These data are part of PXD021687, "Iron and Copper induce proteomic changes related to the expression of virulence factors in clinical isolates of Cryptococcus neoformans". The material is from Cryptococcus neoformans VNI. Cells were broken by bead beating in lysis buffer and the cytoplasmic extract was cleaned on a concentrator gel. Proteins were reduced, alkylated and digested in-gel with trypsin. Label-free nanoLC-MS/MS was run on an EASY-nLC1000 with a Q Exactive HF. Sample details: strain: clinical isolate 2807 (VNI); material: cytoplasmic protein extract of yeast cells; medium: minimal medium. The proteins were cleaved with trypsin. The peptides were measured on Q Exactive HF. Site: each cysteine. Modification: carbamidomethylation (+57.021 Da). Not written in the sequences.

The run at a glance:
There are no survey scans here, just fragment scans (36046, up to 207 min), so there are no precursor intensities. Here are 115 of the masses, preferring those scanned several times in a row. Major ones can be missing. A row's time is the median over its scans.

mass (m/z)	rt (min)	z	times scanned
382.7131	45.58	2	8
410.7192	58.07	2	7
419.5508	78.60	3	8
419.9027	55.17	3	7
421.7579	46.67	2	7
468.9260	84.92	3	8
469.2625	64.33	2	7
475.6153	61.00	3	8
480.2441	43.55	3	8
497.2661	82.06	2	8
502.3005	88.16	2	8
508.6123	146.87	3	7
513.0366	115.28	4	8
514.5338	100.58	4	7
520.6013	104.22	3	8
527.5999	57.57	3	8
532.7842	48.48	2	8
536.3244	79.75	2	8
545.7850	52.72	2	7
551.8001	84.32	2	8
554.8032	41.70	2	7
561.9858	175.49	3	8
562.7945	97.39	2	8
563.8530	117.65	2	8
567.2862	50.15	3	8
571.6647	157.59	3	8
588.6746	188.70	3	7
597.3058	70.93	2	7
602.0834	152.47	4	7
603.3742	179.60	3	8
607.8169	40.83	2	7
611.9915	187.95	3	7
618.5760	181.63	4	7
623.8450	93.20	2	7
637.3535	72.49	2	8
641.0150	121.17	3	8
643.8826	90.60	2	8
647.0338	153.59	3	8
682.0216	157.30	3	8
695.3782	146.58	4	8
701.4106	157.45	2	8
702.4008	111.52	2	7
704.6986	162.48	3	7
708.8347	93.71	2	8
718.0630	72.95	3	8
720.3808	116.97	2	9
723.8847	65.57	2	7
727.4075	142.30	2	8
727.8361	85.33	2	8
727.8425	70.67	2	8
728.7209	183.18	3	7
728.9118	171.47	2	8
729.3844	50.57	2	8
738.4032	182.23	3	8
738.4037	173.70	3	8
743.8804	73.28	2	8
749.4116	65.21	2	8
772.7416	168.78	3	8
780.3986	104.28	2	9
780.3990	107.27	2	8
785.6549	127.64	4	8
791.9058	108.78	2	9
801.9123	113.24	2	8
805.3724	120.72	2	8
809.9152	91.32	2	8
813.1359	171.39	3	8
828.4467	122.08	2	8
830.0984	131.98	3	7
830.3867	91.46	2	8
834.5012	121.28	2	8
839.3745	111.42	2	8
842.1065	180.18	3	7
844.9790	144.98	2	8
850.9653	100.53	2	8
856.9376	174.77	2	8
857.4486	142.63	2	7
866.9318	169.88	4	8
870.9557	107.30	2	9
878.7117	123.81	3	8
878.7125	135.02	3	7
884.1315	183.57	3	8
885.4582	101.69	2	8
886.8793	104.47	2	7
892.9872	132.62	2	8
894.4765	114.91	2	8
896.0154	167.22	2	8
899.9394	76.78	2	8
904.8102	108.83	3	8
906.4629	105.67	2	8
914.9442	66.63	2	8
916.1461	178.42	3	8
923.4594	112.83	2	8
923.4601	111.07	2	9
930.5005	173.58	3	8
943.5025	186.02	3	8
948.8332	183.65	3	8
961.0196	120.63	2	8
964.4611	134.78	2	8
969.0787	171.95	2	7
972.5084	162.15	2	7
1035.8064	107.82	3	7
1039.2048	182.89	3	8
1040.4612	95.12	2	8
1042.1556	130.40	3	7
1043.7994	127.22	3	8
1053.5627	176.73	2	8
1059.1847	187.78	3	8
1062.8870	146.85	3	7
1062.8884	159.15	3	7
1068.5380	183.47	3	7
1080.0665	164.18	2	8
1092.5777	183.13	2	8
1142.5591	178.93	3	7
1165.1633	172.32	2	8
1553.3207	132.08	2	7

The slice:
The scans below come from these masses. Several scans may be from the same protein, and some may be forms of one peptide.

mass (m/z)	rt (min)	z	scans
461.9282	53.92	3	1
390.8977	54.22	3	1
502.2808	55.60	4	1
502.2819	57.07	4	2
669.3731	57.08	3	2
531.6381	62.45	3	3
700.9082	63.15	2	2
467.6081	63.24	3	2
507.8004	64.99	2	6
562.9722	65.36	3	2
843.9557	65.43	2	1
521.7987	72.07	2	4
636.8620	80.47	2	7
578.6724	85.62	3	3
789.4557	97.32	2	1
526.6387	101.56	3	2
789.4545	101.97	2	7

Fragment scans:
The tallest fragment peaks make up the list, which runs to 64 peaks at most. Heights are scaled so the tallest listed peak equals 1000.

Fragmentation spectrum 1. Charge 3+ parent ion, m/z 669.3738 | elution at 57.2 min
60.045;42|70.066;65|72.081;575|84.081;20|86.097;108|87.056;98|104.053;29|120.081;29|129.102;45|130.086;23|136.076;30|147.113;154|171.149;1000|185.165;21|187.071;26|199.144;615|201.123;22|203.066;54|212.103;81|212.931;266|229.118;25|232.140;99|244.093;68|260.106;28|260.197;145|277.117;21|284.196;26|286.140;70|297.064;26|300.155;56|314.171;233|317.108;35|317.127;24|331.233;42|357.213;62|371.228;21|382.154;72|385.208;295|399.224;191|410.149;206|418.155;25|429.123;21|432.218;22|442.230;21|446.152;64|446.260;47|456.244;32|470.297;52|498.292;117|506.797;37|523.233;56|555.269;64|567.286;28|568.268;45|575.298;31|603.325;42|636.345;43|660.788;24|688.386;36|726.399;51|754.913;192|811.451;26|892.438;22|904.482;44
Possible identities: {"VVDALGNPIDGKGPIKAEGR": "strong"}
Source protein: ATP synthase subunit alpha (CNAG_05750, J9VP88)
Assignments:
mz,ion
232.140,y2
432.218,y4
506.797,y10²⁺
726.399,y14²⁺
754.913,y15²⁺
811.451,y16²⁺
904.482,y18²⁺
603.325,y18³⁺
636.345,y19³⁺
199.144,b2
314.171,b3
385.208,b4
498.292,b5
171.149,a2
357.213,a4
470.297,a5
187.071,internal-DA
201.123,internal-ID-CO
212.103,internal-NP
229.118,internal-ID
286.140,internal-VDA
300.155,internal-DAL
399.224,internal-VDAL
70.066,imm P
72.081,imm V
84.081,imm K-NH3
86.097,imm L/I
87.056,imm N

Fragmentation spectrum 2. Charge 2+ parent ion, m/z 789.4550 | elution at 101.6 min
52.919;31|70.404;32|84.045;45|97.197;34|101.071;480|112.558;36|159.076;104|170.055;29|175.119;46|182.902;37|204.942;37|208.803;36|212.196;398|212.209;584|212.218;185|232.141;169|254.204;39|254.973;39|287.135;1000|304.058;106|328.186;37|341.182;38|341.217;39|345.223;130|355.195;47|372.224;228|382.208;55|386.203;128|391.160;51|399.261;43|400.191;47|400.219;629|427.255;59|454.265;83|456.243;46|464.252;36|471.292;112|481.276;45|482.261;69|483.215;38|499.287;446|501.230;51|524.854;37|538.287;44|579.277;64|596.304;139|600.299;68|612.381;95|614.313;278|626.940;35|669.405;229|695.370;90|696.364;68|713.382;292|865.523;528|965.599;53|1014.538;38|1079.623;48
Possible identities: {"TGQIVDVPVGPGLLGR": "very strong"}
Source protein: ATP synthase subunit alpha (CNAG_05750, J9VP88)
Assignments:
mz,ion
175.119,y1
232.141,y2
345.223,y3
612.381,y6
669.405,y7
865.523,y9
1079.623,y11
159.076,b2
287.135,b3
400.219,b4
499.287,b5
614.313,b6
713.382,b7
382.208,b4-H2O
481.276,b5-H2O
482.261,b5-NH3
596.304,b6-H2O
695.370,b7-H2O
372.224,a4
471.292,a5
328.186,internal-IVD
341.217,internal-QIV
427.255,internal-IVDV
456.243,internal-QIVD
84.045,imm Q-NH3
101.071,imm Q

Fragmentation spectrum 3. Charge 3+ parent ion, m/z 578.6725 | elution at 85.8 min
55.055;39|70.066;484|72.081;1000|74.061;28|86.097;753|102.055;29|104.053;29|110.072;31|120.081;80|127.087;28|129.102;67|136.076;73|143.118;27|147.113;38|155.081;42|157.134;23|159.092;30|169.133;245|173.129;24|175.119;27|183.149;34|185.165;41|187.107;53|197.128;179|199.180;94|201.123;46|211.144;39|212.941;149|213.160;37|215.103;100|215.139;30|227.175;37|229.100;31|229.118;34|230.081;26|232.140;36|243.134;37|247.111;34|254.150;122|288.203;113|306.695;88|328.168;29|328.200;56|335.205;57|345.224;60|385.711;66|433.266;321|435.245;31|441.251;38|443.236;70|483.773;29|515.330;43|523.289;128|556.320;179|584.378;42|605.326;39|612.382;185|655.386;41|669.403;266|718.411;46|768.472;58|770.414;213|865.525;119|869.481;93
Compared with scan 2, the neutral mass is about 156.10 Da heavier. Recurring here: scan 2's y1, y2, y3, y6, y7 and y9. Moved by the same mass: scan 2's b3 to 443.236 (b4 here), b4 to 556.320 (b5 here), b5 to 655.386 (b6 here), b6 to 770.414 (b7 here), b7 to 869.481 (b8 here).
Possible identities: {"RTGQIVDVPVGPGLLGR": "very strong"}
Source protein: ATP synthase subunit alpha (CNAG_05750, J9VP88)
Assignments:
mz,ion
175.119,y1
232.140,y2
345.224,y3
515.330,y5
612.382,y6
306.695,y6²⁺
669.403,y7
335.205,y7²⁺
768.472,y8
865.525,y9
433.266,y9²⁺
443.236,b4
556.320,b5
655.386,b6
328.200,b6²⁺
770.414,b7
385.711,b7²⁺
869.481,b8
435.245,b8²⁺
483.773,b9²⁺
127.087,internal-GP-CO
155.081,internal-GP
169.133,internal-VP-CO
185.165,internal-IV-CO
187.107,internal-VD-CO
197.128,internal-VP
199.180,internal-LL-CO
213.160,internal-IV
215.103,internal-VD
227.175,internal-LL
254.150,internal-PVG
70.066,imm P
72.081,imm V
74.061,imm T
86.097,imm L/I

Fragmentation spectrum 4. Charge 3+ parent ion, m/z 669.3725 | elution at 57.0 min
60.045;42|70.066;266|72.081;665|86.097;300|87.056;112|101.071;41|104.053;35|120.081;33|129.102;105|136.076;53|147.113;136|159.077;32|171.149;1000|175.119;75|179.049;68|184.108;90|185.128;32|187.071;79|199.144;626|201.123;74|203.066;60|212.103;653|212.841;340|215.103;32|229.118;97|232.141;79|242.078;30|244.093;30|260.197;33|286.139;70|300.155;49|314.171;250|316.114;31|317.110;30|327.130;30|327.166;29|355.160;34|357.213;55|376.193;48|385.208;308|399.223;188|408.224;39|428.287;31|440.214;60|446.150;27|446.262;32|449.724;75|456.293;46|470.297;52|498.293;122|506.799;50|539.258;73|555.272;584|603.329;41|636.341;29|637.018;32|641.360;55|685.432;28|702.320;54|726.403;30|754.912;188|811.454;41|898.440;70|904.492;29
Same precursor as scan 1 and at about the same time. Recurring here: scan 1's b5, y2, y10²⁺, y14²⁺, y15²⁺, y16²⁺, y18²⁺ and y18³⁺.
Possible identities: {"VVDALGNPIDGKGPIKAEGR": "strong"}
Source protein: ATP synthase subunit alpha (CNAG_05750, J9VP88)
Assignments:
mz,ion
175.119,y1
232.141,y2
506.799,y10²⁺
726.403,y14²⁺
754.912,y15²⁺
811.454,y16²⁺
904.492,y18²⁺
603.329,y18³⁺
199.144,b2
314.171,b3
385.208,b4
498.293,b5
171.149,a2
357.213,a4
470.297,a5
159.077,internal-DA-CO
184.108,internal-NP-CO
185.128,internal-AL
187.071,internal-DA
201.123,internal-ID-CO
212.103,internal-NP
215.103,internal-VD
229.118,internal-ID
286.139,internal-VDA
300.155,internal-DAL
399.223,internal-VDAL
440.214,internal-NPID
70.066,imm P
72.081,imm V
86.097,imm L/I
87.056,imm N

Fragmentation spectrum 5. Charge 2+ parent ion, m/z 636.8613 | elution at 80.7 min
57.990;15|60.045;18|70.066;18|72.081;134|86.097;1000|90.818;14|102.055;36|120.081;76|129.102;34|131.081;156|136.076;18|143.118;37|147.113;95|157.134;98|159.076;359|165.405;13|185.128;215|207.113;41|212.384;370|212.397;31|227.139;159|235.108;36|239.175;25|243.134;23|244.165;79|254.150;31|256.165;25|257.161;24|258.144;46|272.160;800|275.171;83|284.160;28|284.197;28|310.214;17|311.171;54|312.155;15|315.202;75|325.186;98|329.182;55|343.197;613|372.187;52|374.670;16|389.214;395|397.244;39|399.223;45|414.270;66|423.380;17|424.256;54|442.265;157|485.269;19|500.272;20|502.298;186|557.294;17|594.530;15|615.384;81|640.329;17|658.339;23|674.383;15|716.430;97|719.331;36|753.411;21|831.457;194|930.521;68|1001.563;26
Possible identities: {"SALAVDTILNQK": "very strong"}
Source protein: ATP synthase subunit alpha (CNAG_05750, J9VP88)
Assignments:
mz,ion
147.113,y1
275.171,y2
389.214,y3
502.298,y4
615.384,y5
716.430,y6
831.457,y7
930.521,y8
1001.563,y9
159.076,b2
272.160,b3
343.197,b4
442.265,b5
557.294,b6
658.339,b7
129.102,y1-H2O
257.161,y2-H2O
258.144,y2-NH3
372.187,y3-NH3
485.269,y4-NH3
254.150,b3-H2O
325.186,b4-H2O
424.256,b5-H2O
640.329,b7-H2O
753.411,b8-H2O
60.045,a1
131.081,a2
244.165,a3
315.202,a4
414.270,a5
157.134,internal-AL-CO
185.128,internal-AL
256.165,internal-ALA
284.197,internal-LAV
399.223,internal-LAVD
72.081,imm V
86.097,imm L/I

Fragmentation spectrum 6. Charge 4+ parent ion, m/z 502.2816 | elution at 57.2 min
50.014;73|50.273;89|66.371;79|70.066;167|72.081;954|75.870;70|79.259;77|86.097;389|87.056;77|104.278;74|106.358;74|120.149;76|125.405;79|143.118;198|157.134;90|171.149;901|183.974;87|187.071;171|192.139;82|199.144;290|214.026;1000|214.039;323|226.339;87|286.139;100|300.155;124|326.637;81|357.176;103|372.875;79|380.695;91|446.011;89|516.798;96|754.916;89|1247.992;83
Possible identities: {"VVDALGNPIDGKGPIKAEGR": "weak"}
Source protein: ATP synthase subunit alpha (CNAG_05750, J9VP88), if the peptide is right
Assignments:
mz,ion
754.916,y15²⁺
199.144,b2
171.149,a2
187.071,internal-DA
286.139,internal-VDA
300.155,internal-DAL
357.176,internal-DALG
70.066,imm P
72.081,imm V
86.097,imm L/I
87.056,imm N

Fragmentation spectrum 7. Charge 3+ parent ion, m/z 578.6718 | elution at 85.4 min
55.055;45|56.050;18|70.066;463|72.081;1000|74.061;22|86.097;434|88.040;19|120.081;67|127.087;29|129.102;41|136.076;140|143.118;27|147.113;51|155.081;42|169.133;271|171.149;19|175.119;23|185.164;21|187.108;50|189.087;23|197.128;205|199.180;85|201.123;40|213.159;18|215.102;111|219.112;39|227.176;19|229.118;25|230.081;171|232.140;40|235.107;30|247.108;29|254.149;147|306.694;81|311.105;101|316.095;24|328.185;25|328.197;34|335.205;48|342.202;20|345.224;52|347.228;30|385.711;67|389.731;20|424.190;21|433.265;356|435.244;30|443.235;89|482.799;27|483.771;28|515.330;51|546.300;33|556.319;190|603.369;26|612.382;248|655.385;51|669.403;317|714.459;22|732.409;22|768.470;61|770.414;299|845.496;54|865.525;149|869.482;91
Same precursor as scan 3 and at about the same time. Recurring here: that scan's y5, y6, y6²⁺, y7, y7²⁺, y8, y9 and y9²⁺.
Possible identities: {"RTGQIVDVPVGPGLLGR": "very strong"}
Source protein: ATP synthase subunit alpha (CNAG_05750, J9VP88)
Assignments:
mz,ion
175.119,y1
232.140,y2
345.224,y3
515.330,y5
612.382,y6
306.694,y6²⁺
669.403,y7
335.205,y7²⁺
768.470,y8
865.525,y9
433.265,y9²⁺
482.799,y10²⁺
443.235,b4
556.319,b5
655.385,b6
328.197,b6²⁺
770.414,b7
385.711,b7²⁺
869.482,b8
435.244,b8²⁺
483.771,b9²⁺
127.087,internal-GP-CO
155.081,internal-GP
169.133,internal-VP-CO
185.164,internal-IV-CO
187.108,internal-VD-CO
197.128,internal-VP
199.180,internal-LL-CO
213.159,internal-IV
215.102,internal-VD
227.176,internal-LL
254.149,internal-PVG
328.185,internal-IVD
70.066,imm P
72.081,imm V
74.061,imm T
86.097,imm L/I
88.040,imm D

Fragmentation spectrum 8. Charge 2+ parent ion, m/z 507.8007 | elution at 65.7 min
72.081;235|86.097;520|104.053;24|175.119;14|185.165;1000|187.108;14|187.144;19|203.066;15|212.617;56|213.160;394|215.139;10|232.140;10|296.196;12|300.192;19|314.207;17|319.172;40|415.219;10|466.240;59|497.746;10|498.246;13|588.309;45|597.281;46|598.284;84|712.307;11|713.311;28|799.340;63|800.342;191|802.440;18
Possible identities: {"VLTIGDGIAR": "strong"}
Source protein: ATP synthase subunit alpha (CNAG_05750, J9VP88)
Assignments:
mz,ion
175.119,y1
588.309,y6
802.440,y8
213.160,b2
314.207,b3
296.196,b3-H2O
185.165,a2
187.144,internal-LT-CO
215.139,internal-LT
72.081,imm V
86.097,imm L/I
Another precursor seems to contribute: LVSDMFSGR [z=2] - y2 232.140, b3 300.192, y3 319.172, b4 415.219, y4 466.240, y5 597.281, y6 712.307, y7 799.340

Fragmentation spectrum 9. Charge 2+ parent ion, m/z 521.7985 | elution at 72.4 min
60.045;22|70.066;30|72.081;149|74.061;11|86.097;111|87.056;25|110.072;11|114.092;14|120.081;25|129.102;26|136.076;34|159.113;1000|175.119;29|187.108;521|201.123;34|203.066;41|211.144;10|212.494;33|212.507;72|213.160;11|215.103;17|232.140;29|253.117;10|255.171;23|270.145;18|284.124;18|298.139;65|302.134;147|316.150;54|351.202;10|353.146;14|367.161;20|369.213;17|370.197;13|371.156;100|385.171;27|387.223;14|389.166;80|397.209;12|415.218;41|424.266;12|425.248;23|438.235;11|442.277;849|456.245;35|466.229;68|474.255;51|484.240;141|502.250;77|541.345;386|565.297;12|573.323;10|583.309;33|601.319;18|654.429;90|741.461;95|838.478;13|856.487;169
Possible identities: {"SVDSLVPIGR": "very strong"}
Source protein: ATP synthase subunit alpha (CNAG_05750, J9VP88)
Assignments:
mz,ion
175.119,y1
232.140,y2
442.277,y4
541.345,y5
654.429,y6
741.461,y7
856.487,y8
187.108,b2
302.134,b3
389.166,b4
502.250,b5
601.319,b6
424.266,y4-H2O
425.248,y4-NH3
838.478,y8-H2O
284.124,b3-H2O
371.156,b4-H2O
484.240,b5-H2O
583.309,b6-H2O
60.045,a1
159.113,a2
474.255,a5
573.323,a6
201.123,internal-SL
203.066,internal-DS
211.144,internal-PI
213.160,internal-LV
215.103,internal-VD
298.139,internal-DSL-H2O
316.150,internal-DSL
415.218,internal-VDSL
70.066,imm P
72.081,imm V
86.097,imm L/I

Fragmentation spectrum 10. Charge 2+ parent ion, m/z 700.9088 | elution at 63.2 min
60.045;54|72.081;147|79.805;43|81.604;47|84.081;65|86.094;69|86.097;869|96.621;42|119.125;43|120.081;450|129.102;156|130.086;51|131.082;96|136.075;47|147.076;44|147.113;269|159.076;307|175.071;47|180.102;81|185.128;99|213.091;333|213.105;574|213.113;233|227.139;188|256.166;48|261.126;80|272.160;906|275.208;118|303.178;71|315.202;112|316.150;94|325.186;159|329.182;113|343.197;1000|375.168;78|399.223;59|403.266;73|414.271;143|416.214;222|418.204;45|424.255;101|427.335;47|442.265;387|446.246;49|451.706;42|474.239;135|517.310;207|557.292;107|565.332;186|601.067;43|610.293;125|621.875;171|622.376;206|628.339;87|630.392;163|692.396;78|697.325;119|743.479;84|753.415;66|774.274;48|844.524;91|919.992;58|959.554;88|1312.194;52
Against scan 5, this peptide measures about 128.10 Da heavier. Recurring here: that scan's b2, b3, b4, b5, b6 and y1. Moved by the same mass: scan 5's y2 to 403.266 (y3 here), y3 to 517.310 (y4 here), y4 to 630.392 (y5 here), y5 to 743.479 (y6 here), y6 to 844.524 (y7 here).
Possible identities: {"SALAVDTILNQKK": "very strong"}
Source protein: ATP synthase subunit alpha (CNAG_05750, J9VP88)
Assignments:
mz,ion
147.113,y1
275.208,y2
403.266,y3
517.310,y4
630.392,y5
743.479,y6
844.524,y7
959.554,y8
565.332,y10²⁺
621.875,y11²⁺
159.076,b2
272.160,b3
343.197,b4
442.265,b5
557.292,b6
129.102,y1-H2O
130.086,y1-NH3
325.186,b4-H2O
424.255,b5-H2O
753.415,b8-H2O
60.045,a1
131.082,a2
315.202,a4
414.271,a5
692.396,precursor-NH3²⁺
185.128,internal-AL
256.166,internal-ALA
316.150,internal-VDT
399.223,internal-LAVD
72.081,imm V
84.081,imm K-NH3
86.097,imm L/I
622.376,y11²⁺ iso1

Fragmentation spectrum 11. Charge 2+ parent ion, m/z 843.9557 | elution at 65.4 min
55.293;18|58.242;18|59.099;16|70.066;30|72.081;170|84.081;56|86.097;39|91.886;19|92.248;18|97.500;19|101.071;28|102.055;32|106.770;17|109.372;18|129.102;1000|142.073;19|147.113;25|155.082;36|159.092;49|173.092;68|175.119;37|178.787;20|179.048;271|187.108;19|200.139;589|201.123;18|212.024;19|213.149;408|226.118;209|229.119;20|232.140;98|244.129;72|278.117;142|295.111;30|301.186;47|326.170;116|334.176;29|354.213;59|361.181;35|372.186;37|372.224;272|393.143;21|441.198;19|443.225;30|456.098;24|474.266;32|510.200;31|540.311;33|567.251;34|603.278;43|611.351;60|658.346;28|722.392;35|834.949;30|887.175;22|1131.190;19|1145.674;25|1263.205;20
Possible identities: {"ATAKPAASEVSSILEGR": "very strong"}
Source protein: ATP synthase subunit alpha (CNAG_05750, J9VP88)
Assignments:
mz,ion
175.119,y1
232.140,y2
361.181,y3
474.266,y4
658.346,y13²⁺
722.392,y14²⁺
173.092,b2
244.129,b3
372.224,b4
540.311,b6
611.351,b7
155.082,b2-H2O
226.118,b3-H2O
354.213,b4-H2O
834.949,precursor-H2O²⁺
301.186,internal-TAK
70.066,imm P
72.081,imm V
84.081,imm K-NH3
86.097,imm L/I
102.055,imm E

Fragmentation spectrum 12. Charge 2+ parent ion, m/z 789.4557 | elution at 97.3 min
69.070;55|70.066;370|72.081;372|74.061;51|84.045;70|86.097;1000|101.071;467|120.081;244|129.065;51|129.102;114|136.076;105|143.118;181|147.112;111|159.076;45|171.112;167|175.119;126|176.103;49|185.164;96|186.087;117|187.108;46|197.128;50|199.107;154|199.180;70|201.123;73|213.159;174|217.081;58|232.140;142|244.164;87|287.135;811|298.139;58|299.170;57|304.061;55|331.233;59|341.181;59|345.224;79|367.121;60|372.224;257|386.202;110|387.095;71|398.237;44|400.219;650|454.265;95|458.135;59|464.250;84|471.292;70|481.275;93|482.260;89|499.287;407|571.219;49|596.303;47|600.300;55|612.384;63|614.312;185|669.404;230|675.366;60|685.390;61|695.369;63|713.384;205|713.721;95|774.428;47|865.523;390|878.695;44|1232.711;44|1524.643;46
The same precursor as scan 2, but 4 min earlier. Shared peaks include that scan's b6, b7, y1, y2, y3, y6, y7 and y9.
Possible identities: {"TGQIVDVPVGPGLLGR": "very strong"}
Source protein: ATP synthase subunit alpha (CNAG_05750, J9VP88)
Assignments:
mz,ion
175.119,y1
232.140,y2
345.224,y3
612.384,y6
669.404,y7
865.523,y9
159.076,b2
287.135,b3
400.219,b4
499.287,b5
614.312,b6
713.384,b7
481.275,b5-H2O
482.260,b5-NH3
596.303,b6-H2O
695.369,b7-H2O
74.061,a1
372.224,a4
471.292,a5
685.390,a7
143.118,internal-GL-CO
171.112,internal-GL
185.164,internal-IV-CO
186.087,internal-GQ
197.128,internal-VP
213.159,internal-IV
299.170,internal-GQI
398.237,internal-GQIV
70.066,imm P
72.081,imm V
84.045,imm Q-NH3
86.097,imm L/I
101.071,imm Q

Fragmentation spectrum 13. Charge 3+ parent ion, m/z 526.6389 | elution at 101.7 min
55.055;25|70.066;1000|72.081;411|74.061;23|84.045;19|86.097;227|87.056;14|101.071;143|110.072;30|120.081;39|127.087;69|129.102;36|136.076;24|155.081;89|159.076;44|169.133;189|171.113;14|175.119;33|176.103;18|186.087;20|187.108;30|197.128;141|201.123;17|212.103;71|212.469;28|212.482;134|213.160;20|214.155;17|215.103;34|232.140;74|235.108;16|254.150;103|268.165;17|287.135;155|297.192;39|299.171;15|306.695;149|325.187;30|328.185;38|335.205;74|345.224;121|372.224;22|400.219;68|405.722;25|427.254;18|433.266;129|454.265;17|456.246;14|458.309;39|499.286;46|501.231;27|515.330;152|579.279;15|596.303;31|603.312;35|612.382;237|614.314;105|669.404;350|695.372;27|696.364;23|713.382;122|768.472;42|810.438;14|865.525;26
The same neutral mass as scan 2, in a different charge state and at about the same time. Recurring here: that scan's b6, b7, y1, y2, y3, y6, y7 and y9.
Possible identities: {"TGQIVDVPVGPGLLGR": "very strong"}
Source protein: ATP synthase subunit alpha (CNAG_05750, J9VP88)
Assignments:
mz,ion
175.119,y1
232.140,y2
345.224,y3
458.309,y4
515.330,y5
612.382,y6
306.695,y6²⁺
669.404,y7
335.205,y7²⁺
768.472,y8
865.525,y9
433.266,y9²⁺
159.076,b2
287.135,b3
400.219,b4
499.286,b5
614.314,b6
713.382,b7
810.438,b8
596.303,b6-H2O
695.372,b7-H2O
74.061,a1
372.224,a4
127.087,internal-GP-CO
155.081,internal-GP
169.133,internal-VP-CO
171.113,internal-GL
186.087,internal-GQ
187.108,internal-VD-CO
197.128,internal-VP
212.103,internal-GPG
213.160,internal-IV
215.103,internal-VD
254.150,internal-PVG
268.165,internal-PGL
299.171,internal-GQI
325.187,internal-GPGL
328.185,internal-IVD
427.254,internal-IVDV
456.246,internal-QIVD
70.066,imm P
72.081,imm V
84.045,imm Q-NH3
86.097,imm L/I
101.071,imm Q

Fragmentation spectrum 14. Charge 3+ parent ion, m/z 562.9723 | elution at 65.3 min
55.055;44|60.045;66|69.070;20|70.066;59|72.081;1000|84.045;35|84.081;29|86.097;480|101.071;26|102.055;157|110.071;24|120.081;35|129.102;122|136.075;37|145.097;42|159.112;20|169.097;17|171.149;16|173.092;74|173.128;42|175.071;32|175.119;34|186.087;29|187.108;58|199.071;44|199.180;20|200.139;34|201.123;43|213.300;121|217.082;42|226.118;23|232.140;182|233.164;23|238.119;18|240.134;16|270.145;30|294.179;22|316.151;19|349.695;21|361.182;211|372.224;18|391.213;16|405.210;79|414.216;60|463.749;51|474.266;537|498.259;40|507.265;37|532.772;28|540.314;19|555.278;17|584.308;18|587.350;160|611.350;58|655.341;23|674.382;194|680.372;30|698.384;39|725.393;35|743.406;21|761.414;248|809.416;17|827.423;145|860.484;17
The same neutral mass as scan 11, in a different charge state and at about the same time. Recurring here: that scan's b2, b4, b6, b7, y1, y2, y3 and y4.
Possible identities: {"ATAKPAASEVSSILEGR": "very strong"}
Source protein: ATP synthase subunit alpha (CNAG_05750, J9VP88)
Assignments:
mz,ion
175.119,y1
232.140,y2
361.182,y3
474.266,y4
587.350,y5
294.179,y5²⁺
674.382,y6
761.414,y7
860.484,y8
173.092,b2
372.224,b4
540.314,b6
611.350,b7
698.384,b8
349.695,b8²⁺
827.423,b9
414.216,b9²⁺
463.749,b10²⁺
507.265,b11²⁺
743.406,y7-H2O
226.118,b3-H2O
680.372,b8-H2O
809.416,b9-H2O
405.210,b9-H2O²⁺
498.259,b11-H2O²⁺
145.097,a2
159.112,internal-VS-CO
169.097,internal-PA
173.128,internal-SI-CO
175.071,internal-SS
187.108,internal-VS
199.071,internal-SE-H2O
200.139,internal-AK
201.123,internal-SI
217.082,internal-SE
240.134,internal-PAA
316.151,internal-SEV
555.278,internal-PAASEV
60.045,imm S
70.066,imm P
72.081,imm V
84.045,imm E-H2O
84.081,imm K-NH3
86.097,imm L/I
102.055,imm E

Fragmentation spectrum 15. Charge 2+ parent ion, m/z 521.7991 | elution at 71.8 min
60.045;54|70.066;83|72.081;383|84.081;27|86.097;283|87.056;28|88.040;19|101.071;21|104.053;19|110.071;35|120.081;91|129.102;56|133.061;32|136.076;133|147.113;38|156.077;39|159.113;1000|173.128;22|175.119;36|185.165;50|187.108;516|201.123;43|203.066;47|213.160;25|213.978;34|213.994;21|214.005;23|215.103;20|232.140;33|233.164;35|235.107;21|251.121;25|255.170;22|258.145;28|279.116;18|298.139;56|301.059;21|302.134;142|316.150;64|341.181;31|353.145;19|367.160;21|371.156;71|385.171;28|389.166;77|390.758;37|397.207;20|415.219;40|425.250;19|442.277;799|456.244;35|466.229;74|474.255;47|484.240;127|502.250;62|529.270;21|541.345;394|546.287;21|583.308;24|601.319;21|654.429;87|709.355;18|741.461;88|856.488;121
Same precursor as scan 9. The peaks in common include that scan's b6, y1, y2, y4, y5, y6, y7 and y8.
Possible identities: {"SVDSLVPIGR": "very strong"}
Source protein: ATP synthase subunit alpha (CNAG_05750, J9VP88)
Assignments:
mz,ion
175.119,y1
232.140,y2
442.277,y4
541.345,y5
654.429,y6
741.461,y7
856.488,y8
187.108,b2
302.134,b3
389.166,b4
502.250,b5
601.319,b6
425.250,y4-NH3
371.156,b4-H2O
484.240,b5-H2O
583.308,b6-H2O
60.045,a1
159.113,a2
474.255,a5
173.128,internal-SL-CO
185.165,internal-LV-CO
201.123,internal-SL
203.066,internal-DS
213.160,internal-LV
215.103,internal-VD
298.139,internal-DSL-H2O
316.150,internal-DSL
415.219,internal-VDSL
70.066,imm P
72.081,imm V
86.097,imm L/I
88.040,imm D

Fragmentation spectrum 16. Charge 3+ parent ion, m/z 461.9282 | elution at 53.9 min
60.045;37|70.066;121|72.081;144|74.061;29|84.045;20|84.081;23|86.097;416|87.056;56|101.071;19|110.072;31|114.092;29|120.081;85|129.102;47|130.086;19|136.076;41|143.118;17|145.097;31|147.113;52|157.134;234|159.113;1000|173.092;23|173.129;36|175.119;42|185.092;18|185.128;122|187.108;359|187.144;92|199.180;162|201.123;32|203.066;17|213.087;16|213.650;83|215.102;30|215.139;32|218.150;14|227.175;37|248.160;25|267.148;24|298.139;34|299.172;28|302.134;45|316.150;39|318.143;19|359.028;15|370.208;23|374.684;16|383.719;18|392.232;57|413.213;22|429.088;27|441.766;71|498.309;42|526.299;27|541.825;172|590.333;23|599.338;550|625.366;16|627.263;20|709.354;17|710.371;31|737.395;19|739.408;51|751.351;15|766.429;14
Relative to scan 15, this peptide measures about 341.18 Da heavier. The peaks in common include scan 15's b2, b3 and y1.
Possible identities: {"SVDSLVPIGRGQR": "very strong"}
Source protein: ATP synthase subunit alpha (CNAG_05750, J9VP88)
Assignments:
mz,ion
175.119,y1
392.232,y7²⁺
441.766,y8²⁺
498.309,y9²⁺
541.825,y10²⁺
599.338,y11²⁺
187.108,b2
302.134,b3
766.429,y7-NH3
383.719,y7-NH3²⁺
590.333,y11-H2O²⁺
60.045,a1
159.113,a2
173.129,internal-SL-CO
201.123,internal-SL
203.066,internal-DS
215.102,internal-VD
298.139,internal-DSL-H2O
316.150,internal-DSL
70.066,imm P
72.081,imm V
84.045,imm Q-NH3
86.097,imm L/I
101.071,imm Q

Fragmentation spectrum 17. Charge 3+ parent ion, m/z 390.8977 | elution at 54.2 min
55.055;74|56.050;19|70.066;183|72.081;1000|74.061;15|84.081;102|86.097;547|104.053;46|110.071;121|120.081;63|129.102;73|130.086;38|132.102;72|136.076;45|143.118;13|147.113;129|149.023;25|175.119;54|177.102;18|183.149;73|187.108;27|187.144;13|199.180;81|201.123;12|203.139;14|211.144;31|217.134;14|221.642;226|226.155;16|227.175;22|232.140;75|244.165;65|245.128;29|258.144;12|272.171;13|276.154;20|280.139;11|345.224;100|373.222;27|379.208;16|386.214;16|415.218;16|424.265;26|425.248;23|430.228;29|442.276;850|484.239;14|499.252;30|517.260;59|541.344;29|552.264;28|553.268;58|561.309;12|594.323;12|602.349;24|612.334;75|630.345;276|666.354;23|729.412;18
Compared with scan 15, the neutral mass is about 128.09 Da heavier. Recurring here: scan 15's y1, y2, y4 and y5. Moved by the same mass: that scan's b3 to 430.228 (b4 here), b4 to 517.260 (b5 here), b5 to 630.345 (b6 here), b6 to 729.412 (b7 here).
Possible identities: {"KSVDSLVPIGR": "very strong"}
Source protein: ATP synthase subunit alpha (CNAG_05750, J9VP88)
Assignments:
mz,ion
175.119,y1
232.140,y2
345.224,y3
442.276,y4
221.642,y4²⁺
541.344,y5
430.228,b4
517.260,b5
630.345,b6
729.412,b7
424.265,y4-H2O
425.248,y4-NH3
499.252,b5-H2O
612.334,b6-H2O
602.349,a6
183.149,internal-PI-CO
187.108,internal-SV
201.123,internal-SL
211.144,internal-PI
415.218,internal-VDSL
70.066,imm P
72.081,imm V
84.081,imm K-NH3
86.097,imm L/I

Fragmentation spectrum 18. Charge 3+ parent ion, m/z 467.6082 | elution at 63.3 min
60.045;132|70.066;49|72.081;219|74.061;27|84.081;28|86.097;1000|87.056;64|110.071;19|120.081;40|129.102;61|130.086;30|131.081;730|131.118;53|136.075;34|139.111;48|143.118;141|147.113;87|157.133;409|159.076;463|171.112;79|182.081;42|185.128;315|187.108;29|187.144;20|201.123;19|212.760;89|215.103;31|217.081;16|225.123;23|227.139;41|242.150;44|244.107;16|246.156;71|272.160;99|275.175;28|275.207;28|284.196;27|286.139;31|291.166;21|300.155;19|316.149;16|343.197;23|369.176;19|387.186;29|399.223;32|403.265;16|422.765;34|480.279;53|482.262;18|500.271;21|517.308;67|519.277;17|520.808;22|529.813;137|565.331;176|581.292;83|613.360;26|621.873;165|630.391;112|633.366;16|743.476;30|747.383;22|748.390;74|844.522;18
The same neutral mass as scan 10, in a different charge state and at about the same time. The peaks in common include that scan's y2, y3, y4, y5, y6, y7, y10²⁺ and y11²⁺.
Possible identities: {"SALAVDTILNQKK": "very strong"}
Source protein: ATP synthase subunit alpha (CNAG_05750, J9VP88)
Assignments:
mz,ion
147.113,y1
74.061,y1²⁺
275.207,y2
403.265,y3
517.308,y4
630.391,y5
743.476,y6
844.522,y7
422.765,y7²⁺
480.279,y8²⁺
529.813,y9²⁺
565.331,y10²⁺
621.873,y11²⁺
159.076,b2
272.160,b3
343.197,b4
129.102,y1-H2O
130.086,y1-NH3
613.360,y5-NH3
520.808,y9-H2O²⁺
60.045,a1
131.081,a2
143.118,internal-AV-CO
171.112,internal-AV
187.108,internal-VD-CO
215.103,internal-VD
217.081,internal-DT
284.196,internal-LAV
286.139,internal-AVD
316.149,internal-VDT
387.186,internal-AVDT
399.223,internal-LAVD
72.081,imm V
84.081,imm K-NH3
86.097,imm L/I
87.056,imm N
Another precursor seems to contribute: AIDLLDSGK [z=2] - b2 185.128, y3 291.166, b3 300.155, y5 519.277, y7 747.383

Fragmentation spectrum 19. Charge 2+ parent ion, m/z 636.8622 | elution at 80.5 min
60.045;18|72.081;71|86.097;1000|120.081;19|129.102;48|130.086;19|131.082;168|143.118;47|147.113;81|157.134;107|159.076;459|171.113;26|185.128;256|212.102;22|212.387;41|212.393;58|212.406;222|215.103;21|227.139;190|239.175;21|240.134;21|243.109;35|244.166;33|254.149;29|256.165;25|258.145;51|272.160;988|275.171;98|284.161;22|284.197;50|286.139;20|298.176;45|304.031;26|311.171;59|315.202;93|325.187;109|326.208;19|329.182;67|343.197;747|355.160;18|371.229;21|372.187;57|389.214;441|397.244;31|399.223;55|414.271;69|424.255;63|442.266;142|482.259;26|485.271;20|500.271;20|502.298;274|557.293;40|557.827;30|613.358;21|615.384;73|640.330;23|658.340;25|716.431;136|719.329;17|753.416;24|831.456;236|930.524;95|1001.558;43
The same precursor as scan 5 and at about the same time. Shared peaks include that scan's y2, y3, y4, y5, y6, y7, y8 and y9.
Possible identities: {"SALAVDTILNQK": "very strong"}
Source protein: ATP synthase subunit alpha (CNAG_05750, J9VP88)
Assignments:
mz,ion
147.113,y1
275.171,y2
389.214,y3
502.298,y4
615.384,y5
716.431,y6
831.456,y7
930.524,y8
1001.558,y9
557.827,y10²⁺
159.076,b2
272.160,b3
343.197,b4
442.266,b5
557.293,b6
658.340,b7
129.102,y1-H2O
130.086,y1-NH3
258.145,y2-NH3
372.187,y3-NH3
485.271,y4-NH3
254.149,b3-H2O
325.187,b4-H2O
424.255,b5-H2O
640.330,b7-H2O
753.416,b8-H2O
60.045,a1
131.082,a2
244.166,a3
315.202,a4
414.271,a5
143.118,internal-AV-CO
157.134,internal-AL-CO
171.113,internal-AV
185.128,internal-AL
215.103,internal-VD
243.109,internal-NQ
256.165,internal-ALA
284.197,internal-LAV
286.139,internal-AVD
399.223,internal-LAVD
72.081,imm V
86.097,imm L/I

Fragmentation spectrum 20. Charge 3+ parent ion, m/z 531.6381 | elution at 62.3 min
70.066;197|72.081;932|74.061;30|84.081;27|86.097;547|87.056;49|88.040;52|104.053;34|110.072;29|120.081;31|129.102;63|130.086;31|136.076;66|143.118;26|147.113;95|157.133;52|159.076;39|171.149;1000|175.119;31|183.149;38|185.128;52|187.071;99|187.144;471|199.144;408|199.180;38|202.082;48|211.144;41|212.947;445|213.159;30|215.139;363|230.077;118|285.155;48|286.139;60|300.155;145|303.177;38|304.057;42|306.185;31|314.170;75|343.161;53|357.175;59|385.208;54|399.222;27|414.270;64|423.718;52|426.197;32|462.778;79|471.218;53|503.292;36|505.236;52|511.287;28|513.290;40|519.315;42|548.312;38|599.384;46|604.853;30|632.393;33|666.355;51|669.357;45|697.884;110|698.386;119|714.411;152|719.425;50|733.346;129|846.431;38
Relative to scan 4, this peptide measures about 413.20 Da lighter. Recurring here: scan 4's b2, b3 and b4. Moved by the same mass, divided by the ion's charge: scan 4's y15²⁺ to 548.312 (y11²⁺ here), y16²⁺ to 604.853 (y12²⁺ here), y18²⁺ to 697.884 (y14²⁺ here).
Possible identities: {"VVDALGNPIDGKGPIK": "very strong"}
Source protein: ATP synthase subunit alpha (CNAG_05750, J9VP88)
Assignments:
mz,ion
147.113,y1
74.061,y1²⁺
414.270,y4
599.384,y6
714.411,y7
462.778,y9²⁺
548.312,y11²⁺
604.853,y12²⁺
697.884,y14²⁺
199.144,b2
314.170,b3
385.208,b4
669.357,b7
129.102,y1-H2O
130.086,y1-NH3
511.287,y10-NH3²⁺
171.149,a2
157.133,internal-AL-CO
159.076,internal-DA-CO
183.149,internal-PI-CO
185.128,internal-AL
187.071,internal-DA
211.144,internal-PI
285.155,internal-LGN
286.139,internal-VDA
300.155,internal-DAL
357.175,internal-DALG
399.222,internal-VDAL
70.066,imm P
72.081,imm V
84.081,imm K-NH3
86.097,imm L/I
87.056,imm N
88.040,imm D
698.386,y14²⁺ iso1
Another precursor seems to contribute: NDLSITGTLK [z=2] - b2 230.077, b3 343.161, y5 519.315, y6 632.393, y7 719.425

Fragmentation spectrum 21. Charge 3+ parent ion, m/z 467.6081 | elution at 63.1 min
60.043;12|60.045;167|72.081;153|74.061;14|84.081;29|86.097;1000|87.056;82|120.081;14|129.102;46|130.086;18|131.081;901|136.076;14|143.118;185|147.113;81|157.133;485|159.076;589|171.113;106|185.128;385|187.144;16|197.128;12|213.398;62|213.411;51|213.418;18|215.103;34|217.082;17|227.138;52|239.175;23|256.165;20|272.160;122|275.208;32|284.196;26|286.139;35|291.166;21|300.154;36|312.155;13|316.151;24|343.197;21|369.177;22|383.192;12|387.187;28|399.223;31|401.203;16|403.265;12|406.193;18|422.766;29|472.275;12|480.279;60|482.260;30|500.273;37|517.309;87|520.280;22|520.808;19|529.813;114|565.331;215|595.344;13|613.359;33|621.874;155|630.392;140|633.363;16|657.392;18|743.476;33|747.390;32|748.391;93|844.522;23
The same precursor as scan 18 and at about the same time. Recurring here: scan 18's y5, y6, y7, y7²⁺, y8²⁺, y9²⁺, y10²⁺ and y11²⁺.
Possible identities: {"SALAVDTILNQKK": "very strong"}
Source protein: ATP synthase subunit alpha (CNAG_05750, J9VP88)
Assignments:
mz,ion
147.113,y1
74.061,y1²⁺
275.208,y2
403.265,y3
517.309,y4
630.392,y5
743.476,y6
844.522,y7
422.766,y7²⁺
480.279,y8²⁺
529.813,y9²⁺
565.331,y10²⁺
621.874,y11²⁺
657.392,y12²⁺
159.076,b2
272.160,b3
343.197,b4
129.102,y1-H2O
130.086,y1-NH3
520.808,y9-H2O²⁺
60.045,a1
131.081,a2
143.118,internal-AV-CO
171.113,internal-AV
215.103,internal-VD
217.082,internal-DT
256.165,internal-ALA
284.196,internal-LAV
286.139,internal-AVD
316.151,internal-VDT
387.187,internal-AVDT
399.223,internal-LAVD
72.081,imm V
84.081,imm K-NH3
86.097,imm L/I
87.056,imm N
Another precursor seems to contribute: AIDLLDSGK [z=2] - b2 185.128, y3 291.166, b3 300.154, y4 406.193, y7 747.390

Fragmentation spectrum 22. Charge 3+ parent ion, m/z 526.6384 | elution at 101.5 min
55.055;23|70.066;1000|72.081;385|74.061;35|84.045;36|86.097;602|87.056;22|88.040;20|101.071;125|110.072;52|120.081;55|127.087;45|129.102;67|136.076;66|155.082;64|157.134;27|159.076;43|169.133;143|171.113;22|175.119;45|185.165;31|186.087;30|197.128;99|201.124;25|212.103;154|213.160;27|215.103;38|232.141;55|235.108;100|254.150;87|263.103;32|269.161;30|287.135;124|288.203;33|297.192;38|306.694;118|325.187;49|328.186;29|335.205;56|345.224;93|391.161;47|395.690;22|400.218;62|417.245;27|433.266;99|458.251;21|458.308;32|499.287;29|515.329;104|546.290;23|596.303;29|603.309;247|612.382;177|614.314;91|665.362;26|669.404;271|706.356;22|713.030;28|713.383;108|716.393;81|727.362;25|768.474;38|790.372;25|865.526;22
The same precursor as scan 13 and at about the same time. Recurring here: scan 13's y5, y6, y6²⁺, y7, y7²⁺, y8, y9 and y9²⁺.
Possible identities: {"TGQIVDVPVGPGLLGR": "very strong"}
Source protein: ATP synthase subunit alpha (CNAG_05750, J9VP88)
Assignments:
mz,ion
175.119,y1
232.141,y2
345.224,y3
458.308,y4
515.329,y5
612.382,y6
306.694,y6²⁺
669.404,y7
335.205,y7²⁺
768.474,y8
865.526,y9
433.266,y9²⁺
159.076,b2
287.135,b3
400.218,b4
499.287,b5
614.314,b6
713.383,b7
596.303,b6-H2O
74.061,a1
127.087,internal-GP-CO
155.082,internal-GP
169.133,internal-VP-CO
171.113,internal-GL
185.165,internal-IV-CO
186.087,internal-GQ
197.128,internal-VP
212.103,internal-GPG
213.160,internal-IV
215.103,internal-VD
254.150,internal-PVG
325.187,internal-GPGL
328.186,internal-IVD
70.066,imm P
72.081,imm V
84.045,imm Q-NH3
86.097,imm L/I
88.040,imm D
101.071,imm Q

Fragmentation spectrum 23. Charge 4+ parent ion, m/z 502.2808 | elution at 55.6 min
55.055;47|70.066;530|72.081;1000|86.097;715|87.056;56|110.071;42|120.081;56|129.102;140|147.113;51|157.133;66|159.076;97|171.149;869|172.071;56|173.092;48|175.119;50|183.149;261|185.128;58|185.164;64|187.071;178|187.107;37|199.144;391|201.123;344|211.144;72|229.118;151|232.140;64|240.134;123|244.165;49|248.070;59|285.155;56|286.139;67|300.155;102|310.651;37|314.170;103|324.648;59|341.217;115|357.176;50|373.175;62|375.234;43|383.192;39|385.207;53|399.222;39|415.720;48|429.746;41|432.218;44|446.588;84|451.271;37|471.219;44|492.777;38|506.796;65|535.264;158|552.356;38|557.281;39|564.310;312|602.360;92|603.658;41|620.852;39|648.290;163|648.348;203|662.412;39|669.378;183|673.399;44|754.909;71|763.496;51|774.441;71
The same neutral mass as scan 4, in a different charge state. Shared peaks include that scan's b2, b3, b4, y1, y2, y10²⁺ and y15²⁺.
Possible identities: {"VVDALGNPIDGKGPIKAEGR": "very strong"}
Source protein: ATP synthase subunit alpha (CNAG_05750, J9VP88)
Assignments:
mz,ion
175.119,y1
232.140,y2
432.218,y4
673.399,y6
506.796,y10²⁺
564.310,y11²⁺
620.852,y12²⁺
669.378,y13²⁺
446.588,y13³⁺
754.909,y15²⁺
199.144,b2
314.170,b3
385.207,b4
171.149,a2
157.133,internal-AL-CO
159.076,internal-DA-CO
172.071,internal-GN
183.149,internal-PI-CO
185.128,internal-AL
187.071,internal-DA
201.123,internal-ID-CO
211.144,internal-PI
229.118,internal-ID
285.155,internal-LGN
286.139,internal-VDA
300.155,internal-DAL
357.176,internal-DALG
383.192,internal-PIDG
399.222,internal-VDAL
70.066,imm P
72.081,imm V
86.097,imm L/I
87.056,imm N
Another precursor seems to contribute: YRPACPIICVTR [z=3] - y3 375.234, y4 535.264, b5 648.290, y5 648.348

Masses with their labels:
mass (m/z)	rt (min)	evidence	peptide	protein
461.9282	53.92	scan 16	SVDSLVPIGRGQR	ATP synthase subunit alpha (J9VP88)
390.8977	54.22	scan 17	KSVDSLVPIGR	ATP synthase subunit alpha (J9VP88)
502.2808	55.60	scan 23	VVDALGNPIDGKGPIKAEGR	ATP synthase subunit alpha (J9VP88)
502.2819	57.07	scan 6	VVDALGNPIDGKGPIKAEGR (uncertain)	ATP synthase subunit alpha (J9VP88), if the peptide is right
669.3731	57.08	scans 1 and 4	VVDALGNPIDGKGPIKAEGR	ATP synthase subunit alpha (J9VP88)
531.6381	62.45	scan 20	VVDALGNPIDGKGPIK	ATP synthase subunit alpha (J9VP88)
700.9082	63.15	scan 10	SALAVDTILNQKK	ATP synthase subunit alpha (J9VP88)
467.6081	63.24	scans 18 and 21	SALAVDTILNQKK	ATP synthase subunit alpha (J9VP88)
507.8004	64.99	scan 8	VLTIGDGIAR	ATP synthase subunit alpha (J9VP88)
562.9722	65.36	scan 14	ATAKPAASEVSSILEGR	ATP synthase subunit alpha (J9VP88)
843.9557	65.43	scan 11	ATAKPAASEVSSILEGR	ATP synthase subunit alpha (J9VP88)
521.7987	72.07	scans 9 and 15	SVDSLVPIGR	ATP synthase subunit alpha (J9VP88)
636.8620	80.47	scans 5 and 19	SALAVDTILNQK	ATP synthase subunit alpha (J9VP88)
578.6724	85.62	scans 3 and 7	RTGQIVDVPVGPGLLGR	ATP synthase subunit alpha (J9VP88)
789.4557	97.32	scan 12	TGQIVDVPVGPGLLGR	ATP synthase subunit alpha (J9VP88)
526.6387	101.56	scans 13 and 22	TGQIVDVPVGPGLLGR	ATP synthase subunit alpha (J9VP88)
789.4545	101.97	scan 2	TGQIVDVPVGPGLLGR	ATP synthase subunit alpha (J9VP88)

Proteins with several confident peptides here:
- Scans 1, 2, 3, 4, 5, 7, 8, 9, 10, 11, 12, 13, 14, 15, 16, 17, 18, 19, 20, 21, 22 and 23: 11 peptides of ATP synthase subunit alpha (CNAG_05750, J9VP88). These scans cover residues 30-46, 62-71, 121-157, 182-195 and 207-219 of its 540 residues. Scan 6 may belong here too.